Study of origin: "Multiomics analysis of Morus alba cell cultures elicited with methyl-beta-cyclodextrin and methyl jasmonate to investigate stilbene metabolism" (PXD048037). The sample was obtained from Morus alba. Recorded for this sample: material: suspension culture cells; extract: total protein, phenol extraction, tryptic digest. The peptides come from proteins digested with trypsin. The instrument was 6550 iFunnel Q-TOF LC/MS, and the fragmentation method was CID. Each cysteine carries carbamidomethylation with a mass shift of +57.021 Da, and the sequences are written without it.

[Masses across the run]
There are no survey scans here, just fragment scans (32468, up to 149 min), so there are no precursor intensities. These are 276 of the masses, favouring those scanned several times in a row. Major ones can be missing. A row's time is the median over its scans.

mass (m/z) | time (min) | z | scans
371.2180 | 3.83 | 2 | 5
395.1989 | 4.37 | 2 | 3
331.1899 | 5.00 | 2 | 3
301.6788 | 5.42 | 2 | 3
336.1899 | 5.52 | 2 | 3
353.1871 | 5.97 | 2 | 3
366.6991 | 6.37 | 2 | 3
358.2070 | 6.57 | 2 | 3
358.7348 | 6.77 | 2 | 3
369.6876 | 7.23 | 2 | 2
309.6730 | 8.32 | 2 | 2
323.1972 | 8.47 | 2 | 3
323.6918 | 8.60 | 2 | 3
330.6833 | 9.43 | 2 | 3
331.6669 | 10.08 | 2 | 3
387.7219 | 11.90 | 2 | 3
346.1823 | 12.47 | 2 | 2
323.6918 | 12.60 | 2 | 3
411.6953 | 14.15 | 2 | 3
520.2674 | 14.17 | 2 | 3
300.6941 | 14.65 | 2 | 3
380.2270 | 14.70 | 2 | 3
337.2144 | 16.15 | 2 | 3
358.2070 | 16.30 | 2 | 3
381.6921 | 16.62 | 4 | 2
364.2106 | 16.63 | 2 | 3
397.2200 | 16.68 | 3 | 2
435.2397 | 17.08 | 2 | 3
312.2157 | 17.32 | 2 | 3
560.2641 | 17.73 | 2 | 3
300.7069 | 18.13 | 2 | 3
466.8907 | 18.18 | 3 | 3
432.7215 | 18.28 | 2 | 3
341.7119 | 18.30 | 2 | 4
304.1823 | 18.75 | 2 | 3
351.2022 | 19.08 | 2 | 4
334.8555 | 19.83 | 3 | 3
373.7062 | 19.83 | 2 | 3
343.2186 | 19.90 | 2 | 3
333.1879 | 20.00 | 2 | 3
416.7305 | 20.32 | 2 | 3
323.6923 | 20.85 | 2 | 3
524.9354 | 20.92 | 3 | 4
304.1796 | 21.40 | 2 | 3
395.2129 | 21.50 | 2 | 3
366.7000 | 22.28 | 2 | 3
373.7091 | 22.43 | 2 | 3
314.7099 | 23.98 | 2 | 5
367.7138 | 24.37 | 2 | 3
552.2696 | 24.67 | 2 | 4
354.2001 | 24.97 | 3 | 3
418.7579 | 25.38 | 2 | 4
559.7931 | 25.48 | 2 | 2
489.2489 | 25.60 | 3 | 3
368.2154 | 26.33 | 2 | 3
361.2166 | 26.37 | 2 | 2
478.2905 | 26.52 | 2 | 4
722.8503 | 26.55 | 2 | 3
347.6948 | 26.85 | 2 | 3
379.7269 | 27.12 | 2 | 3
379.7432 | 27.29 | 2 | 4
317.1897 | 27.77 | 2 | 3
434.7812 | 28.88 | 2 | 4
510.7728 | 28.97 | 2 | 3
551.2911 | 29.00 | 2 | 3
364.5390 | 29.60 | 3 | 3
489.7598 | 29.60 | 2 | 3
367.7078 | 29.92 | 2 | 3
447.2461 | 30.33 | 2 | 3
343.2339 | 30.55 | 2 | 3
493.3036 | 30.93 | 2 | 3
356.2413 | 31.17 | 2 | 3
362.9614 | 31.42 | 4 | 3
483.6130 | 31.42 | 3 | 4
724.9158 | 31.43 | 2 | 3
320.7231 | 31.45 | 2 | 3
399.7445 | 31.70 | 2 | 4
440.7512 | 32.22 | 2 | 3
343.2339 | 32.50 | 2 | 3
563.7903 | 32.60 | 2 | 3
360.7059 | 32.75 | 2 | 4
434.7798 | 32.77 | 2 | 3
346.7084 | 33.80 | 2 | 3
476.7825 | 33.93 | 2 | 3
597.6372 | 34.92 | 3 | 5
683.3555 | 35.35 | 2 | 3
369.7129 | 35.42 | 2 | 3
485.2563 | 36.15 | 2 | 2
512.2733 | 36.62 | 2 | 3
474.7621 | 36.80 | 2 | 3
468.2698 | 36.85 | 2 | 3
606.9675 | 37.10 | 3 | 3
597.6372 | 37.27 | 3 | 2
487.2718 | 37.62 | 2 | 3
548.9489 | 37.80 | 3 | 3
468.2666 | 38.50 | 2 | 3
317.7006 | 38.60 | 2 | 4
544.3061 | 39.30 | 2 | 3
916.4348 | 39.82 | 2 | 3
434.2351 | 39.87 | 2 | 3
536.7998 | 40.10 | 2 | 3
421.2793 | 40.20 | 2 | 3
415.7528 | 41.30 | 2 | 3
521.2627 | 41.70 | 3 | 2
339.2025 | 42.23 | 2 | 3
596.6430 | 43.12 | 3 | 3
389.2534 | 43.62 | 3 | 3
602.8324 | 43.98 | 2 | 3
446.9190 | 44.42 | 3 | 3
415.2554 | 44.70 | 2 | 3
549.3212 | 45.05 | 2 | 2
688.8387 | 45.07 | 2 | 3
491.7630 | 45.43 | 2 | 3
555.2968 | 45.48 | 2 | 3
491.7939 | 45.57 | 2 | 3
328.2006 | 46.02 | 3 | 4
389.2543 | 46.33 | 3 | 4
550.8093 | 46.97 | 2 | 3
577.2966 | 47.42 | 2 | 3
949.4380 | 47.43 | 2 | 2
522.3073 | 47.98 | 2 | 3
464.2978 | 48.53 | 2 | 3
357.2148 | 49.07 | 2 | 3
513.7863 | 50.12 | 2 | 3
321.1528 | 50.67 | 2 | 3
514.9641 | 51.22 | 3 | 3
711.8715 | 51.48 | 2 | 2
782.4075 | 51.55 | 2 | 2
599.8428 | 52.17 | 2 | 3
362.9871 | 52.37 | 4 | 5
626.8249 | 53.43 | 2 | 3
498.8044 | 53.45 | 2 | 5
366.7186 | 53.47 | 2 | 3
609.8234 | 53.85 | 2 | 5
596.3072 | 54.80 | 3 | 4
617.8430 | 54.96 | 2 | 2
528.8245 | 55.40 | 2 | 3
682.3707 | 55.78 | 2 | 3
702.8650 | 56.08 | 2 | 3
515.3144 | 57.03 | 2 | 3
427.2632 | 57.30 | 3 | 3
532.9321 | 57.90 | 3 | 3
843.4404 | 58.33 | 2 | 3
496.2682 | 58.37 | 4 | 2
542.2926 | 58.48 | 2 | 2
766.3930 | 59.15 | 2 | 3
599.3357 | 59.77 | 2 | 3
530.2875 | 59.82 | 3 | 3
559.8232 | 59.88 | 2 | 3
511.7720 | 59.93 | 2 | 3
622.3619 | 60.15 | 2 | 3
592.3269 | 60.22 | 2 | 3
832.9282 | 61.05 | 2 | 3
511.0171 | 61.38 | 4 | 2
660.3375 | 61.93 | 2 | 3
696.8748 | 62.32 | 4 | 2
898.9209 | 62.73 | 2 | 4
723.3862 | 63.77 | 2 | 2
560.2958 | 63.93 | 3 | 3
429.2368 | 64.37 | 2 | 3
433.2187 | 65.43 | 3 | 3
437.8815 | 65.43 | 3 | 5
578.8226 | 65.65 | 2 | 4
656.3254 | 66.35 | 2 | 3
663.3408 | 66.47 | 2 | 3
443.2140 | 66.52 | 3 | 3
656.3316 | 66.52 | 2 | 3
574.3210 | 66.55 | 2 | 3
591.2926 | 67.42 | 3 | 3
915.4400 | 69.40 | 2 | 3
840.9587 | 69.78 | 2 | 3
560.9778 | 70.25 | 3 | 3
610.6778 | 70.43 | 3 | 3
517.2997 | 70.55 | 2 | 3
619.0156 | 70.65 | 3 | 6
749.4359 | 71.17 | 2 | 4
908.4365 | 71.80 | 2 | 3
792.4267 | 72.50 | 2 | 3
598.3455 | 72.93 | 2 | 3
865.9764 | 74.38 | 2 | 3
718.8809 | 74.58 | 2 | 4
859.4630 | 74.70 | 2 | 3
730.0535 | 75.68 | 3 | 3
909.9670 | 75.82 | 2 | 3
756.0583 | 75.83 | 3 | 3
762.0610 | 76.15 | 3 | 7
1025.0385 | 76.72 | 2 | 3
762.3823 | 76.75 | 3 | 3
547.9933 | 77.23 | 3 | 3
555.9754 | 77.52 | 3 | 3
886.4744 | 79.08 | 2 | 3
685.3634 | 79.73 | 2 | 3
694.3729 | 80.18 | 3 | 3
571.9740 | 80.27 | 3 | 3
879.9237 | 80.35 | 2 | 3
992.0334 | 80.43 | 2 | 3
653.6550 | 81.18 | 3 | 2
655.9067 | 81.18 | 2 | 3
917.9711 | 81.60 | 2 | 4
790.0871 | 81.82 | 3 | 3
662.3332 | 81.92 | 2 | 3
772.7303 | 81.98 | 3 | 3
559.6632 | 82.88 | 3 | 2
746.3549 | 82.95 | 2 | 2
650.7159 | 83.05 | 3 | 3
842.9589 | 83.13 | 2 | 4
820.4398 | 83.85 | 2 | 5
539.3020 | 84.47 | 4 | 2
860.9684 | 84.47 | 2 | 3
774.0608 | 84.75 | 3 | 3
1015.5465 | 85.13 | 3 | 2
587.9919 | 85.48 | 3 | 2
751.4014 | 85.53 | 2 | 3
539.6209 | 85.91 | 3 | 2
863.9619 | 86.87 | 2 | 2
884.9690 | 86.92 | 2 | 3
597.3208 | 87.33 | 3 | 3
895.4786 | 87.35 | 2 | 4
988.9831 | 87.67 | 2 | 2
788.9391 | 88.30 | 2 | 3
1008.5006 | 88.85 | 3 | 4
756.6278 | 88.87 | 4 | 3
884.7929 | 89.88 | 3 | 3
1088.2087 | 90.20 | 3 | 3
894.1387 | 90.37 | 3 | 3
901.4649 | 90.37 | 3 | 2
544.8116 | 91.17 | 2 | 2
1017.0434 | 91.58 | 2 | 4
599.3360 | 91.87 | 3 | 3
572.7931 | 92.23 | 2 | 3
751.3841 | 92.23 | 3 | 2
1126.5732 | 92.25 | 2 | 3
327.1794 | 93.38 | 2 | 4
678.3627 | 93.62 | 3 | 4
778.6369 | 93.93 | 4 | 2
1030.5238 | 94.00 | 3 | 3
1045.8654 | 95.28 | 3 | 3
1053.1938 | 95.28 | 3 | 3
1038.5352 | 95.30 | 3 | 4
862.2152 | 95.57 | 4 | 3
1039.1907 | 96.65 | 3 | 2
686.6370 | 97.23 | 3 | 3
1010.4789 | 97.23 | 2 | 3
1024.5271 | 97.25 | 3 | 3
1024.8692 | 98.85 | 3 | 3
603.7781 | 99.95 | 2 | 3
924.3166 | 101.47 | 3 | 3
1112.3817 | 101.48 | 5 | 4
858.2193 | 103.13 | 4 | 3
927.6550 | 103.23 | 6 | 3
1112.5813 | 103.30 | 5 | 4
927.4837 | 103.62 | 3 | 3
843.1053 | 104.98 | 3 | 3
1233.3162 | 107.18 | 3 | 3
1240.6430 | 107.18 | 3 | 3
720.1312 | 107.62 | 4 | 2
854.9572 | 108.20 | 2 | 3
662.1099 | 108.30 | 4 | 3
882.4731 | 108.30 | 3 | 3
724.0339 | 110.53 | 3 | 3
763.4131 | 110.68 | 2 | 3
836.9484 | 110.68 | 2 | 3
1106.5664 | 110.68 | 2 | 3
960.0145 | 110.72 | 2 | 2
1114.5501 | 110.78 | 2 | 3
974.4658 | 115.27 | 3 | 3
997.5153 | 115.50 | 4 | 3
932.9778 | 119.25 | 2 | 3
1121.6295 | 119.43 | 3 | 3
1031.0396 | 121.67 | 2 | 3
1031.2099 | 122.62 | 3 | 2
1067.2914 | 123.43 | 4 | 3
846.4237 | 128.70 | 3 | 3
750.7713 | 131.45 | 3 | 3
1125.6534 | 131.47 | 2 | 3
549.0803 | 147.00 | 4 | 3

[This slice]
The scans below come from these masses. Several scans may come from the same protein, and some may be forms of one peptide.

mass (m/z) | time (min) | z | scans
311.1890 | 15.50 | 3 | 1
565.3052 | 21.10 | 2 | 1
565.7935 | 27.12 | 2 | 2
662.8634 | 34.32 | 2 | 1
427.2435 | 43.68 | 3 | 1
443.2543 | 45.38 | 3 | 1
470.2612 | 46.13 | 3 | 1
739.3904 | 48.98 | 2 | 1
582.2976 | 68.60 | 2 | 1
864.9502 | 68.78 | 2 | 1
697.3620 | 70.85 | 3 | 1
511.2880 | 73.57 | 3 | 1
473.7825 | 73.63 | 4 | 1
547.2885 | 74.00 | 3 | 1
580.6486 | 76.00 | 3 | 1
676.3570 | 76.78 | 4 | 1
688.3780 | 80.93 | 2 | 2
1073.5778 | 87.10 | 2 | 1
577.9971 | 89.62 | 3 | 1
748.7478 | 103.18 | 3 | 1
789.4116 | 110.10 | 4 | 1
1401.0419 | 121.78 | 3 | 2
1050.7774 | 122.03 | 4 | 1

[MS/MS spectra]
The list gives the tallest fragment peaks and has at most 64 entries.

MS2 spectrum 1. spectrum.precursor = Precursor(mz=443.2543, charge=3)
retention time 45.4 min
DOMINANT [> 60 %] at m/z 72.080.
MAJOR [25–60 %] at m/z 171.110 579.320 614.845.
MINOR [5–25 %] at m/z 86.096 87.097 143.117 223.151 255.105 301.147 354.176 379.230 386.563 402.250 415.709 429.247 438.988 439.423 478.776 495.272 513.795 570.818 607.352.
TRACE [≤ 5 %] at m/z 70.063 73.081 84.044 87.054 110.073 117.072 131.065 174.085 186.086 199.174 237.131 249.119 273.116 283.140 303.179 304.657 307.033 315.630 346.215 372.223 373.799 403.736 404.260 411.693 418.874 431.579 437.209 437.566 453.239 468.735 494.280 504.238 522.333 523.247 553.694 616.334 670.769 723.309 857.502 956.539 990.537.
Marked peaks: 72.080 (imm. V), 614.845 (y11++), 579.320 (y10++), 171.110 (b2), 143.117 (a2), 86.096 (imm. L/I), 301.147 (int(NSV)), 570.818 (y10-NH3++), 607.352 (y5), 478.776 (y8++), 354.176 (b4-H2O), 255.105 (int(ANS-H2O)), 429.247 (y7++), 513.795 (y9-NH3++), 273.116 (int(ANS)), 494.280 (y4), 237.131 (int(VH)), 87.054 (imm. N), 283.140 (int(NSV-H2O)), 186.086 (int(AN)), 110.073 (imm. H), 857.502 (y7), 304.657 (b6++), 453.239 (b5-H2O)
Interpretation: VANSVHLIGYVR [high]

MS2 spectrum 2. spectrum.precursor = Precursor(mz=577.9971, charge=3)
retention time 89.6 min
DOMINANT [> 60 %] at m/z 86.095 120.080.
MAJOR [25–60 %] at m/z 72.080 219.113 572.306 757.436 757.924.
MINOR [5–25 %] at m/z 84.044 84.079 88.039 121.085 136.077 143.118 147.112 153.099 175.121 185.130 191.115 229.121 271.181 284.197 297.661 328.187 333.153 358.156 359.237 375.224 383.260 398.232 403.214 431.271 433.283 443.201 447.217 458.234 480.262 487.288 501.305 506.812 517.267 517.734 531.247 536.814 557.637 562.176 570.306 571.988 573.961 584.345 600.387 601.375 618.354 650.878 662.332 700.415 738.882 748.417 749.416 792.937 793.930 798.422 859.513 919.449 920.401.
Marked peaks: 86.095 (imm. L/I), 120.080 (imm. F), 757.436 (y13++), 219.113 (b2), 572.306 (precursor-NH3+++), 72.080 (imm. V), 792.937 (y14++), 650.878 (y11++), 147.112 (y1), 84.079 (imm. K-NH3), 229.121 (int(DI)), 700.415 (y12++), 191.115 (a2), 121.085 (imm. F M+1), 487.288 (y8++), 328.187 (int(VDI)), 333.153 (b3), 88.039 (imm. D), 84.044 (imm. E-H2O), 571.988 (precursor-H2O+++), 536.814 (y9++), 584.345 (y10-H2O++), 748.417 (y13-H2O++), 375.224 (y3)
Interpretation: FANVDIVDEIIKLDK [high]

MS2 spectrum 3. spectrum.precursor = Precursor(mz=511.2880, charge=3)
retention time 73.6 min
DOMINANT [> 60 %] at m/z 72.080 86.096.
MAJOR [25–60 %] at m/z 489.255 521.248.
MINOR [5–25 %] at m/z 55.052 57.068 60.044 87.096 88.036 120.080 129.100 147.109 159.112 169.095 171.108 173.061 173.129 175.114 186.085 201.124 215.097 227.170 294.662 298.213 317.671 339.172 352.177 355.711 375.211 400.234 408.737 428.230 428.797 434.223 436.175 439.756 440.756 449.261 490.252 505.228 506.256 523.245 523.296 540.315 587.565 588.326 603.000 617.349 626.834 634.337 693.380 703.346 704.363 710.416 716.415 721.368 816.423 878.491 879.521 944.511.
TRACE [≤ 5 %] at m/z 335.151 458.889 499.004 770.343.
Marked peaks: 72.080 (imm. V), 86.096 (imm. L/I), 489.255 (b4), 703.346 (b6), 129.100 (y1-H2O), 147.109 (y1), 617.349 (y5), 716.415 (y6), 294.662 (b5++), 588.326 (b5), 120.080 (imm. F), 816.423 (b7), 186.085 (int(AN)), 352.177 (b6++), 375.211 (b3), 693.380 (b12++), 944.511 (y8)
Interpretation: RFANVDIVDEIIK [very high]

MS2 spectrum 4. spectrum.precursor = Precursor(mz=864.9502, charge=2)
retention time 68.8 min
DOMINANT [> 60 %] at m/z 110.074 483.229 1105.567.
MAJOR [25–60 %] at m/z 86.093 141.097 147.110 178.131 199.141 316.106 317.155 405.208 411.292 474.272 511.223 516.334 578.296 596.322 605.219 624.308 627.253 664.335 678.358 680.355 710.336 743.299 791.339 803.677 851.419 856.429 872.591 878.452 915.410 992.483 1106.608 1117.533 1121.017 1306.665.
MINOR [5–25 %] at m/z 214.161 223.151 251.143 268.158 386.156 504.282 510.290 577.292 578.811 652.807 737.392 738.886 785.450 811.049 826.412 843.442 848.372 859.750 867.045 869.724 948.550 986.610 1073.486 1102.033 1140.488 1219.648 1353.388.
Marked peaks: 110.074 (imm. H), 483.229 (a4), 1105.567 (y10), 678.358 (y12++), 511.223 (b4), 856.429 (precursor-NH3++), 624.308 (b5), 992.483 (y9), 1306.665 (b12-H2O), 851.419 (b7), 878.452 (y8), 86.093 (imm. L/I), 405.208 (y3), 737.392 (b6), 577.292 (y5)
Interpretation: [-17.0265]-QYVHLLNSTLTATER [very high]

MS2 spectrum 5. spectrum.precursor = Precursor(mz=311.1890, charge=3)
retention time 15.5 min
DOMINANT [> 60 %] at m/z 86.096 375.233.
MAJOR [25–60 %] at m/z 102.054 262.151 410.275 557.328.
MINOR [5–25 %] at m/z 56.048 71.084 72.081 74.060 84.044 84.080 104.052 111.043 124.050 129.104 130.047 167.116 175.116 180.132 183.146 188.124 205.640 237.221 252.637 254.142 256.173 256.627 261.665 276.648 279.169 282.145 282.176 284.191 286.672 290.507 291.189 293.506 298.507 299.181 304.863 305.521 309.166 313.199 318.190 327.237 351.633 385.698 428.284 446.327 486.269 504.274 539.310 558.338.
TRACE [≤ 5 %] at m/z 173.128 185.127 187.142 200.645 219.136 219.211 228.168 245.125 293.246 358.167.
Marked peaks: 86.096 (imm. L/I), 375.233 (y3), 262.151 (y2), 102.054 (imm. E), 410.275 (b4-H2O), 557.328 (b5), 327.237 (b3), 84.080 (imm. K-NH3), 84.044 (imm. E-H2O), 428.284 (b4), 74.060 (imm. T), 252.637 (y4++), 205.640 (b4-H2O++), 486.269 (y4-H2O), 279.169 (b5++), 188.124 (y3++), 504.274 (y4), 539.310 (b5-H2O), 175.116 (y1), 72.081 (imm. V), 228.168 (b2), 245.125 (y2-NH3)
Interpretation: KVVTELSR [high]

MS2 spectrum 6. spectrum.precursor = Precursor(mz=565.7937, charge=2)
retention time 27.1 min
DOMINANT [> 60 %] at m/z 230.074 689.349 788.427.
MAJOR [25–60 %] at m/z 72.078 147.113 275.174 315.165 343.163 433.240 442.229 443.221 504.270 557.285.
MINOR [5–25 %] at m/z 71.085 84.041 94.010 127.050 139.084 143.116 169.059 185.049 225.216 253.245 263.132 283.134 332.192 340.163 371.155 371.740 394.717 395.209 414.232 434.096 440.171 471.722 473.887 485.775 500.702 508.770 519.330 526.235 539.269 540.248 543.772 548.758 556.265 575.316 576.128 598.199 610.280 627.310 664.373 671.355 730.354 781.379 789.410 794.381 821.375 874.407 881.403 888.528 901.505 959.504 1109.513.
Marked peaks: 689.349 (y7), 788.427 (y8), 230.074 (b3), 147.113 (y1), 433.240 (y4), 315.165 (y3-NH3), 504.270 (y5), 343.163 (b4), 557.285 (precursor-NH3++), 275.174 (y2), 442.229 (b5), 72.078 (imm. V), 414.232 (a5), 556.265 (b6), 610.280 (b7-NH3), 627.310 (b7), 394.717 (y8++), 901.505 (y9), 332.192 (y3), 575.316 (y6), 671.355 (y7-H2O), 781.379 (b9-H2O)
Interpretation: N[+0.9840]GGLVNAATGQK [high]

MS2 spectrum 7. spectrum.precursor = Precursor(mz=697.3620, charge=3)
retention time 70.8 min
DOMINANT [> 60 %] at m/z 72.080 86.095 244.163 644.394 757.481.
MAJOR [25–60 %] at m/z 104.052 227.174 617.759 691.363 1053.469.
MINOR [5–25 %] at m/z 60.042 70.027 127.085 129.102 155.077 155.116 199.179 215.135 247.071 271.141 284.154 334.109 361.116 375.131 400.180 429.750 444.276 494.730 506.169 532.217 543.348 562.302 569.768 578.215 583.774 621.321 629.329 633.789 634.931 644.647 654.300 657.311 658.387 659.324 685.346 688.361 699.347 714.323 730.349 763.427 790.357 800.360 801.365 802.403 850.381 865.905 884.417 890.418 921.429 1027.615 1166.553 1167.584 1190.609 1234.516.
Marked peaks: 86.095 (imm. L/I), 72.080 (imm. V), 244.163 (y2), 757.481 (y7), 644.394 (y6), 104.052 (imm. M), 691.363 (precursor-H2O+++), 617.759 (b11++), 129.102 (y1-H2O), 375.131 (int(MEN)), 1027.615 (y10), 1234.516 (b11), 865.905 (b16-NH3++), 543.348 (y5), 400.180 (int(ENGV)), 444.276 (y4), 271.141 (int(NGV))
Interpretation: MEEVRASMENGVLTVTVPK [high]

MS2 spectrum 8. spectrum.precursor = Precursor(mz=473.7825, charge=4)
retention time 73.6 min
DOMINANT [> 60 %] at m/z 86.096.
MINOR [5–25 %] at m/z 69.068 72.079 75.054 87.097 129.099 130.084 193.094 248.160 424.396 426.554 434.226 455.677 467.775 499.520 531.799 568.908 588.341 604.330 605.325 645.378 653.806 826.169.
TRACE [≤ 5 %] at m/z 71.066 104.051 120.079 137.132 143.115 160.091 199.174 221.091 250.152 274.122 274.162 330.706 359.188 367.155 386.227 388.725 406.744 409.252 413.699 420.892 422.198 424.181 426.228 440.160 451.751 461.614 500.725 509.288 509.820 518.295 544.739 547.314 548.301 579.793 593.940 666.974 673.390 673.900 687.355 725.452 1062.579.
Marked peaks: 86.096 (imm. L/I), 604.330 (y6), 531.799 (b9++), 434.226 (y4), 588.341 (b10++), 248.160 (y2), 72.079 (imm. V), 406.744 (y8-H2O++), 274.162 (y5++), 673.390 (b12++), 1062.579 (b9), 547.314 (y5)
Interpretation: LKNHVELVELLGIADTK [high]

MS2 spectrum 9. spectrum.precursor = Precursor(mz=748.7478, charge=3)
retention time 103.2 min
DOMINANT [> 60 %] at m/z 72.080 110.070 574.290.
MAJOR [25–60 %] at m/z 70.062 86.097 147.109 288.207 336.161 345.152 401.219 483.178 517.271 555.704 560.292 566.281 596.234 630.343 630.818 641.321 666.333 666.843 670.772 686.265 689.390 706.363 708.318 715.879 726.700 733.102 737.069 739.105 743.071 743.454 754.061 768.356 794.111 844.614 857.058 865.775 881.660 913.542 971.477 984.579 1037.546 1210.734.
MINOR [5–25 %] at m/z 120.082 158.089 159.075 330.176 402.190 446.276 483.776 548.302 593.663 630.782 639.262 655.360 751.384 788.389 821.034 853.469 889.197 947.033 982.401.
Marked peaks: 110.070 (imm. H), 72.080 (imm. V), 574.290 (b11++), 715.879 (b14++), 288.207 (y2), 70.062 (imm. P), 517.271 (y4), 86.097 (imm. L/I), 913.542 (y8), 743.071 (precursor-NH3+++), 743.454 (y6), 630.818 (b12++), 984.579 (y9), 120.082 (imm. F), 751.384 (b15++), 159.075 (b2)
Interpretation: SAGHAQFTPLHLAVALINDLR [moderate]

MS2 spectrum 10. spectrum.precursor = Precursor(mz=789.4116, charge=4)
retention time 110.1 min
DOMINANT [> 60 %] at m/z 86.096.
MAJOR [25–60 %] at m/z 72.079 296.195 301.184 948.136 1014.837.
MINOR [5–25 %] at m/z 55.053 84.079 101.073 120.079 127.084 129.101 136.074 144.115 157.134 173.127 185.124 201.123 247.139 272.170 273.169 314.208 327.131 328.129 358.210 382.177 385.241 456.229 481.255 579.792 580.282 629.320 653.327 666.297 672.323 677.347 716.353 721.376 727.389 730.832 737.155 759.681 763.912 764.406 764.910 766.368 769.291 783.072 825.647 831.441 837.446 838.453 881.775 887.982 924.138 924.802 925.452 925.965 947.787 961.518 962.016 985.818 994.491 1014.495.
Marked peaks: 86.096 (imm. L/I), 296.195 (b3-H2O), 72.079 (imm. V), 1014.837 (y28+++ M+1), 201.123 (b2), 84.079 (imm. K-NH3), 120.079 (imm. F), 136.074 (imm. Y), 314.208 (b3), 272.170 (y2), 947.787 (y26+++), 1014.495 (y28+++), 579.792 (y11++), 173.127 (a2), 653.327 (b11++), 727.389 (b7-H2O), 721.376 (y14++), 924.138 (y25+++), 481.255 (y14+++), 677.347 (y13-NH3++), 385.241 (b4), 456.229 (y8-H2O++), 716.353 (b13-H2O++), 629.320 (y12++), 925.452 (y18++)
Interpretation: LSLAQTMYHFISGYTALVAGTEDGVKEPR [high]

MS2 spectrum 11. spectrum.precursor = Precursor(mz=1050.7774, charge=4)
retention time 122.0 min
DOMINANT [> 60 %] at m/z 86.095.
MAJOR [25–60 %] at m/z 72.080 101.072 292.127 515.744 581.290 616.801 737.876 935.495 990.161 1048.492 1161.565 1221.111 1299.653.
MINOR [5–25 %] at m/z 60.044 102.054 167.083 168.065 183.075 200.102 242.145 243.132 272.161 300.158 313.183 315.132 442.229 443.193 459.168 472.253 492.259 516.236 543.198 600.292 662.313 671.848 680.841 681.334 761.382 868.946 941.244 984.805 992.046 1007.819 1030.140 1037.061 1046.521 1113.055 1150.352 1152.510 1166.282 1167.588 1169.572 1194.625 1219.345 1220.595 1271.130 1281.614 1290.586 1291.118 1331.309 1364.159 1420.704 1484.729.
Marked peaks: 86.095 (imm. L/I), 72.080 (imm. V), 1299.653 (y24++), 1048.492 (b10), 1161.565 (b11), 292.127 (b3), 101.072 (imm. Q), 990.161 (y27+++), 1364.159 (y25++), 761.382 (b7), 1046.521 (precursor-NH3++++), 102.054 (imm. E), 442.229 (int(AIQE)), 662.313 (b6), 868.946 (y16++), 1420.704 (y26++), 1220.595 (y22++), 60.044 (imm. S), 272.161 (int(SAI)), 1291.118 (y24-NH3++), 516.236 (b5-NH3), 1271.130 (y23++), 1484.729 (y27++)
Interpretation: YGAIQEVESAIAQLEGTTDENLMLTETVGPEHIAEVVSR [high]

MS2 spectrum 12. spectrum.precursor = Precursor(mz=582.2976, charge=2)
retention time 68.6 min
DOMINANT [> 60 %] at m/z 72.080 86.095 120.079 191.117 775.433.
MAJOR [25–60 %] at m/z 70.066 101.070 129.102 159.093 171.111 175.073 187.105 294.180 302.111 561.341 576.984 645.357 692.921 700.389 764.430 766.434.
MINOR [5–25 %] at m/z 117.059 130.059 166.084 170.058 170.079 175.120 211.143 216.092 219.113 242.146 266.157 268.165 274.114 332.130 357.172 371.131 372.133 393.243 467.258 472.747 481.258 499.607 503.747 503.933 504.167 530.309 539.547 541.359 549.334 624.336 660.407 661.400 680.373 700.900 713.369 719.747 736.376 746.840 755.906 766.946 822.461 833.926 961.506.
Marked peaks: 72.080 (imm. V), 120.079 (imm. F), 775.433 (y7), 561.341 (y5), 159.093 (imm. W), 70.066 (imm. P), 175.073 (a2), 294.180 (y2), 129.102 (y1-H2O), 961.506 (y8), 481.258 (y8++), 660.407 (y6), 472.747 (y8-NH3++), 393.243 (y3), 504.167 (b4), 371.131 (b3-H2O), 268.165 (int(VPA))
Interpretation: DSWDVPAVFK [high]

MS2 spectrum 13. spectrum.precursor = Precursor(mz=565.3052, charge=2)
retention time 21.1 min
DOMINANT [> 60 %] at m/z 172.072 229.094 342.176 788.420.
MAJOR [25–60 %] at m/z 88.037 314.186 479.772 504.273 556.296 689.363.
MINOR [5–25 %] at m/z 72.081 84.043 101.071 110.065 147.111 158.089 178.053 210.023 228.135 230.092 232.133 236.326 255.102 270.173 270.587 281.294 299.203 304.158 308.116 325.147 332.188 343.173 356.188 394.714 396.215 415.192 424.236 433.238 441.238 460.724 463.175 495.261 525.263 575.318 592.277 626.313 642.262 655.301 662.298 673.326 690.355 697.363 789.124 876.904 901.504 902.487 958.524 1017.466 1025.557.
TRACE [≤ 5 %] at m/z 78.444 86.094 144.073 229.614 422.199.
Relative to scan 6, the neutral mass is about 0.98 Da lighter. The peaks in common include that scan's y3, y4, y5, y6, y7, y8, y8++ and y9. Moved by the same mass: that scan's b3 to 229.094.
Marked peaks: 342.176 (b4), 788.420 (y8), 172.072 (b2), 229.094 (b3), 689.363 (y7), 556.296 (precursor-H2O++), 504.273 (y5), 479.772 (y10++), 433.238 (y4), 72.081 (imm. V), 101.071 (imm. Q), 147.111 (y1), 332.188 (y3), 901.504 (y9), 575.318 (y6), 441.238 (b5), 697.363 (b8), 394.714 (y8++), 228.135 (int(GGL)), 325.147 (b4-NH3), 626.313 (b7), 958.524 (y10), 356.188 (int(VNAA)), 84.043 (imm. Q-NH3), 86.094 (imm. L/I), 144.073 (a2)
Interpretation: NGGLVNAATGQK [very high]

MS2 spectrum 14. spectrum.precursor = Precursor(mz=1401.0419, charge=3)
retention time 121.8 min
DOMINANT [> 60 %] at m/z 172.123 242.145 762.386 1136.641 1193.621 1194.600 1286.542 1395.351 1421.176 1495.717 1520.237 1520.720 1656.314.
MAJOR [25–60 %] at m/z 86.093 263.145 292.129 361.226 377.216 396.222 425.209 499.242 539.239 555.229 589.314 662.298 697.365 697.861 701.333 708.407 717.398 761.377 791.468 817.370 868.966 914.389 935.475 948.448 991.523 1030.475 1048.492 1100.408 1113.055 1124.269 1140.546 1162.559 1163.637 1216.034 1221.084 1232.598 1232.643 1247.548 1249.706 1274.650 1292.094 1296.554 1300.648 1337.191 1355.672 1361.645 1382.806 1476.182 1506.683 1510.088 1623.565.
Relative to scan 11, the neutral mass is about 1.02 Da heavier. The peaks in common include scan 11's b3, b6, b7, b10 and y16++. Moved by the same mass, divided by the ion's charge: scan 11's y22++ to 1221.084.
Marked peaks: 1656.314 (y31++), 1520.720 (y28++), 1193.621 (y11), 1395.351 (precursor-NH3+++), 1421.176 (y26++), 1232.598 (b12), 868.966 (y16++), 292.129 (b3), 697.861 (y13++ M+1), 1048.492 (b10), 361.226 (y3), 761.377 (b7), 697.365 (y13++), 86.093 (imm. L/I), 1476.182 (y27-H2O++), 1030.475 (b10-H2O), 1221.084 (y22++), 1355.672 (y25-H2O++), 662.298 (b6), 1113.055 (y20++)
Interpretation: YGAIQEVESAIAQLEGTTDEN[+0.9840]LMLTETVGPEHIAEVVSR [high]

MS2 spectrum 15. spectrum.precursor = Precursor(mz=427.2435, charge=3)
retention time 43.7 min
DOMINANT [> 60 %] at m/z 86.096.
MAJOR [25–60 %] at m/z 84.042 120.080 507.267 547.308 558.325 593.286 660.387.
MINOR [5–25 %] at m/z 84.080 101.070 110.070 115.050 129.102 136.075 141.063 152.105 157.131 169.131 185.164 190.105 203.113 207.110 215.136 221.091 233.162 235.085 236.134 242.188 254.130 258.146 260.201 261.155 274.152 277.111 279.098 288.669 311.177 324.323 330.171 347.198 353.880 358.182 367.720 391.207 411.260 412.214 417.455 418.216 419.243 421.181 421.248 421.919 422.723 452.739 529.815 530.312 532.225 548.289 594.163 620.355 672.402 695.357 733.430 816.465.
Marked peaks: nothing assigned
Interpretation: no reliable match

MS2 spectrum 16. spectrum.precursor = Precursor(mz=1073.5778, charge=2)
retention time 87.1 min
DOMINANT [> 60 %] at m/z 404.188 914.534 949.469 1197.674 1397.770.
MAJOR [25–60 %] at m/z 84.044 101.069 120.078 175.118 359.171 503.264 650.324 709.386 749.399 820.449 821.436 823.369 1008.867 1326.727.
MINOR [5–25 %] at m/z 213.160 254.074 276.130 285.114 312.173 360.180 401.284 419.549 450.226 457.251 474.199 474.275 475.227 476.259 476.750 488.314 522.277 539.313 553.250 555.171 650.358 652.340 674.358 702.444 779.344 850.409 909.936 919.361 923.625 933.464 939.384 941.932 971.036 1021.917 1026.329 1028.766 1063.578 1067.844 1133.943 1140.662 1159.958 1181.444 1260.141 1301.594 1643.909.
Marked peaks: 1197.674 (y11), 404.188 (b3), 949.469 (b8), 1397.770 (y13), 914.534 (y8), 101.069 (imm. Q), 503.264 (b4), 749.399 (b6), 1326.727 (y12), 175.118 (y1), 820.449 (b7), 120.078 (imm. F), 84.044 (imm. E-H2O), 650.324 (b5), 1643.909 (y15), 401.284 (y3), 276.130 (b2), 488.314 (y4), 702.444 (y6)
Interpretation: FQQVFVAEPSVPDTISILR [very high]

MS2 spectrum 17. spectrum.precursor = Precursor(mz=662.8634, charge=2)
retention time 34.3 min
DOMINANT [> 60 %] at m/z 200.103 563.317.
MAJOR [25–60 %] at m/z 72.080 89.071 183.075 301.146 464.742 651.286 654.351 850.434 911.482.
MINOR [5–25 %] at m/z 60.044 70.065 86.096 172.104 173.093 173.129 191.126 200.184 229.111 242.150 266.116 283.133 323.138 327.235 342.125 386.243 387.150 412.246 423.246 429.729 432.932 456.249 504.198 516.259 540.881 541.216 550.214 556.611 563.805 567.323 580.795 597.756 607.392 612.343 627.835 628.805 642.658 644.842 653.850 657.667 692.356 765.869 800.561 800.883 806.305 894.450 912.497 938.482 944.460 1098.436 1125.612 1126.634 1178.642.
Marked peaks: 200.103 (b2), 563.317 (y10++), 911.482 (y8), 301.146 (b3), 183.075 (b2-NH3), 654.351 (precursor-NH3++), 850.434 (b8), 580.795 (b11-H2O++), 86.096 (imm. L/I), 1125.612 (y10), 60.044 (imm. S), 456.249 (y8++), 653.850 (precursor-H2O++), 612.343 (y5), 172.104 (a2), 283.133 (b3-H2O), 894.450 (y8-NH3)
Interpretation: AQTLGELHSLQK [high]

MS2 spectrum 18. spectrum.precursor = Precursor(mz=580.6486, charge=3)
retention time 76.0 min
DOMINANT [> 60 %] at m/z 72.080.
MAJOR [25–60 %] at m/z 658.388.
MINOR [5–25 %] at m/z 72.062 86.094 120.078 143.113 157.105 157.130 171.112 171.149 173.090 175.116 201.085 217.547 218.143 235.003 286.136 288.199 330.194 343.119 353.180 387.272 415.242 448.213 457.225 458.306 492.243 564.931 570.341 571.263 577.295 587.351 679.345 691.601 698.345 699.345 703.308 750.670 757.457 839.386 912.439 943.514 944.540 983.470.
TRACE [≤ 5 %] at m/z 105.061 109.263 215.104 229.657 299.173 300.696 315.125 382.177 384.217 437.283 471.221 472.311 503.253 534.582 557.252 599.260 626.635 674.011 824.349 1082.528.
Marked peaks: 72.080 (imm. V), 658.388 (y6), 458.306 (y4), 587.351 (y5), 698.345 (b7), 173.090 (int(AE-CO)), 912.439 (b9), 201.085 (int(AE)), 286.136 (int(AVD)), 983.470 (b10), 943.514 (y9), 171.112 (int(AV)), 175.116 (y1), 171.149 (a2), 288.199 (y2), 86.094 (imm. L/I), 387.272 (y3), 757.457 (y7), 229.657 (y4++), 384.217 (b4), 1082.528 (b11)
Interpretation: VVGQDQAVDAVAEAVLR [very high]

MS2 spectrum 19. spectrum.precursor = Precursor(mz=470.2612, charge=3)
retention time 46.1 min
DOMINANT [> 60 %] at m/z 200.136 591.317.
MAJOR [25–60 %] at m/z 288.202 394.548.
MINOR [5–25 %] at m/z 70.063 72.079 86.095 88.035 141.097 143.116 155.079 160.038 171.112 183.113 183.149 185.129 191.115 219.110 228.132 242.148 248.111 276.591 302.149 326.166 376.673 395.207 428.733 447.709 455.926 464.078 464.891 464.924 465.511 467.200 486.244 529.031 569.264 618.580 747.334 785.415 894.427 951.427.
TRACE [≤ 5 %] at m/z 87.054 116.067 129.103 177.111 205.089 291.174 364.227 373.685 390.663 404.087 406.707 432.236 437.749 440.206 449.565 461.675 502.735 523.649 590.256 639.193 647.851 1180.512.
Marked peaks: 591.317 (y10++), 200.136 (a2), 288.202 (y2), 86.095 (imm. L/I), 228.132 (b2), 70.063 (imm. P), 326.166 (int(PLD)), 486.244 (y8++), 428.733 (y7++), 785.415 (y6), 87.054 (a1), 432.236 (y11+++), 647.851 (y11++)
Interpretation: NLPLDARPEDLR [high]

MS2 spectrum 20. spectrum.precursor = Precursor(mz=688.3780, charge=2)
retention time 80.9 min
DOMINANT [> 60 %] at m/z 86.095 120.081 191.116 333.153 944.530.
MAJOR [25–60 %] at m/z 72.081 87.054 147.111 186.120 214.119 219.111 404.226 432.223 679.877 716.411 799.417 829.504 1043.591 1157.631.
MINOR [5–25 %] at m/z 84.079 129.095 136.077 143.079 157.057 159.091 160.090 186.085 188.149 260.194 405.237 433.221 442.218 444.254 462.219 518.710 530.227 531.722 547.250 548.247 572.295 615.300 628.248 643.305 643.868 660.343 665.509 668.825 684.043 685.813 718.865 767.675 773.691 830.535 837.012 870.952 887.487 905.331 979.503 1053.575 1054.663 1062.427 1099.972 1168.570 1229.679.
Compared with scan 3, the neutral mass is about 156.10 Da lighter. Recurring here: scan 3's y1, y6 and y8. Shifted by that mass: that scan's b3 to 219.111 (b2 here), b4 to 333.153 (b3 here), b5 to 432.223 (b4 here), b6 to 547.250 (b5 here).
Marked peaks: 333.153 (b3), 944.530 (y8), 191.116 (a2), 120.081 (imm. F), 86.095 (imm. L/I), 219.111 (b2), 404.226 (a4), 432.223 (b4), 716.411 (y6), 147.111 (y1), 679.877 (precursor-NH3++), 87.054 (imm. N), 72.081 (imm. V), 214.119 (int(NV)), 1043.591 (y9), 1157.631 (y10), 829.504 (y7), 547.250 (b5), 660.343 (b6), 186.085 (int(AN)), 260.194 (y2), 84.079 (imm. K-NH3), 530.227 (b5-NH3), 643.305 (b6-NH3)
Interpretation: FANVDIVDEIIK [very high]

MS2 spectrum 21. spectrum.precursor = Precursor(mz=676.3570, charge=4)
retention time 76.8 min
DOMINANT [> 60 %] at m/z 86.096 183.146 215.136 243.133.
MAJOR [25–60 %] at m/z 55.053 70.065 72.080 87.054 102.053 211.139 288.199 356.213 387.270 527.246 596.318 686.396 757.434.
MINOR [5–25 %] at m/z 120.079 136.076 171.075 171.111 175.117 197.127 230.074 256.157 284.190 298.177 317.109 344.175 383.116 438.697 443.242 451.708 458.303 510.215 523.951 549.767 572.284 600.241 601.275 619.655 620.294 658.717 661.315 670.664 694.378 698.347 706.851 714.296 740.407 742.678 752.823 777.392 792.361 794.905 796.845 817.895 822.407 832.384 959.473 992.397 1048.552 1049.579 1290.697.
Marked peaks: 243.133 (b2), 86.096 (imm. L/I), 215.136 (a2), 72.080 (imm. V), 757.434 (y7), 70.065 (imm. P), 686.396 (y6), 288.199 (y2), 87.054 (imm. N), 596.318 (b11++), 356.213 (b3), 387.270 (y3), 527.246 (int(PISND)), 740.407 (y7-NH3), 698.347 (y13-NH3++), 1290.697 (b12), 175.117 (y1), 549.767 (y10-NH3++), 197.127 (int(VP)), 317.109 (int(SND)), 706.851 (y13++), 458.303 (y4), 171.111 (int(IG)), 230.074 (int(ND)), 694.378 (b13++)
Interpretation: LEIIGNLVHDSVPISNDEANNAVIR [high]

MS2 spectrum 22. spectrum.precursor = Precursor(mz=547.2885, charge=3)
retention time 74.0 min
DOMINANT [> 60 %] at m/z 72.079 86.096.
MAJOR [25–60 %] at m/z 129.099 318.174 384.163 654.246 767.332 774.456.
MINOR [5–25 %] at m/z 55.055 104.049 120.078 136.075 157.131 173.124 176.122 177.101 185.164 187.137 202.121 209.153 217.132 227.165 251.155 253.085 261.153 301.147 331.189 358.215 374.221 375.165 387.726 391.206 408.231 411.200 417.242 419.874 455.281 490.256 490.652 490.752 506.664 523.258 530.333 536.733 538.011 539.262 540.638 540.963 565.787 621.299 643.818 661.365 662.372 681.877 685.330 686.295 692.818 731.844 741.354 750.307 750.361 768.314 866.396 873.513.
Marked peaks: 86.096 (imm. L/I), 72.079 (imm. V), 318.174 (y3), 774.456 (y7), 767.332 (b7), 654.246 (b6), 384.163 (b7++), 387.726 (y7++), 866.396 (b8), 417.242 (y4), 301.147 (y3-NH3), 358.215 (int(IML)), 661.365 (y6), 530.333 (y5), 750.307 (b7-NH3), 331.189 (y6++), 261.153 (y2), 375.165 (b7-H2O++), 873.513 (y8)
Interpretation: DHTDANIVIMLVGNK [very high]

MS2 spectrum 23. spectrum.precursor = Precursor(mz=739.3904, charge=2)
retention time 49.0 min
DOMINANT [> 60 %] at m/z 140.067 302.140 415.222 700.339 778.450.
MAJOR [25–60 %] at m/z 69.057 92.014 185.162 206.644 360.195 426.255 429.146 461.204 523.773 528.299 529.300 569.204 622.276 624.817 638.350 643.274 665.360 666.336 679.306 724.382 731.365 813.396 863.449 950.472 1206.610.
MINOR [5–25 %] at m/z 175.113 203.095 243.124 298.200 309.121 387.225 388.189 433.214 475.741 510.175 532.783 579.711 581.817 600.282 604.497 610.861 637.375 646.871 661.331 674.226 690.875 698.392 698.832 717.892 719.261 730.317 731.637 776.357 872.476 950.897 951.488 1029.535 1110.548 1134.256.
Marked peaks: 700.339 (y6), 415.222 (b4), 302.140 (b3), 778.450 (b7), 360.195 (y3), 950.472 (y8), 638.350 (y11++), 523.773 (y9-NH3++), 665.360 (b6), 528.299 (b5), 475.741 (y8++), 387.225 (a4)
Interpretation: SDVLIHLPNEGQR [very high]

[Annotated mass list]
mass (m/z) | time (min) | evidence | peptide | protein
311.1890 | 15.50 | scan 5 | KVVTELSR | Chaperone protein (W9RSC3)
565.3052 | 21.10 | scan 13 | NGGLVNAATGQK | Chaperone protein (W9RSC3)
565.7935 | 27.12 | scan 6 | N[+0.9840]GGLVNAATGQK | Chaperone protein (W9RSC3)
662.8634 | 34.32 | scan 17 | AQTLGELHSLQK | phosphoenolpyruvate carboxykinase (ATP) (W9RZL3)
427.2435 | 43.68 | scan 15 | not assigned | -
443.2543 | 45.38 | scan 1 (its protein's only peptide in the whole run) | VANSVHLIGYVR | Uncharacterized protein (W9SM69) (rests on one peptide)
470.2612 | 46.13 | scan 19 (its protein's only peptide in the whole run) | NLPLDARPEDLR | Serine/arginine-rich splicing factor 12 (W9RSB6) (rests on one peptide)
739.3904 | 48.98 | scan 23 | SDVLIHLPNEGQR | Chaperone protein (W9RSC3)
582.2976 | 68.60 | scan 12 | DSWDVPAVFK | phosphoribosylformylglycinamidine cyclo-ligase (W9R3S0)
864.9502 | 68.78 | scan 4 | [-17.0265]-QYVHLLNSTLTATER | serine--tRNA ligase (W9RWJ2)
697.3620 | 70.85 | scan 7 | MEEVRASMENGVLTVTVPK | SHSP domain-containing protein (W9R7P7)
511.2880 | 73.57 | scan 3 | RFANVDIVDEIIK | serine--tRNA ligase (W9RWJ2)
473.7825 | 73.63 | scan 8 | LKNHVELVELLGIADTK | serine--tRNA ligase (W9RWJ2)
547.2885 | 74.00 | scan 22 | DHTDANIVIMLVGNK | Ras-related protein RABA1f (W9S741)
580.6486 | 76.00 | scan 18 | VVGQDQAVDAVAEAVLR | Chaperone protein (W9RSC3)
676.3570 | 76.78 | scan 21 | LEIIGNLVHDSVPISNDEANNAVIR | serine--tRNA ligase (W9RWJ2)
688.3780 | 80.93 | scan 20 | FANVDIVDEIIK | serine--tRNA ligase (W9RWJ2)
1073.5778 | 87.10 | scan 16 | FQQVFVAEPSVPDTISILR | Chaperone protein (W9RSC3)
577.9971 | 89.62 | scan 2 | FANVDIVDEIIKLDK | serine--tRNA ligase (W9RWJ2)
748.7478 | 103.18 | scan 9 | SAGHAQFTPLHLAVALINDLR (uncertain) | Chaperone protein (W9RSC3), if the peptide is right
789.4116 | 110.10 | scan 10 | LSLAQTMYHFISGYTALVAGTEDGVKEPR | phosphoenolpyruvate carboxykinase (ATP) (W9RZL3)
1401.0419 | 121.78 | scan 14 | YGAIQEVESAIAQLEGTTDEN[+0.9840]LMLTETVGPEHIAEVVSR | Chaperone protein (W9RSC3)
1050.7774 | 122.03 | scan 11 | YGAIQEVESAIAQLEGTTDENLMLTETVGPEHIAEVVSR | Chaperone protein (W9RSC3)

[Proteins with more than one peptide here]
- Scans 2, 3, 4, 8, 20 and 21: 6 peptides of serine--tRNA ligase (L484_001167, W9RWJ2, Morus notabilis). These scans cover residues 25-40, 105-129, 140-156 and 385-399 of its 447 residues.
- Scans 5, 6, 11, 13, 14, 16, 18 and 23: 6 peptides of Chaperone protein (L484_004713, W9RSC3, Morus notabilis). These scans cover residues 335-353, 505-543, 571-587, 826-833 and 864-888 of its 911 residues. Scan 9 may belong here too.
- Scans 10 and 17: 2 peptides of phosphoenolpyruvate carboxykinase (ATP) (L484_025529, W9RZL3, Morus notabilis). These scans cover residues 45-56 and 491-519 of its 667 residues.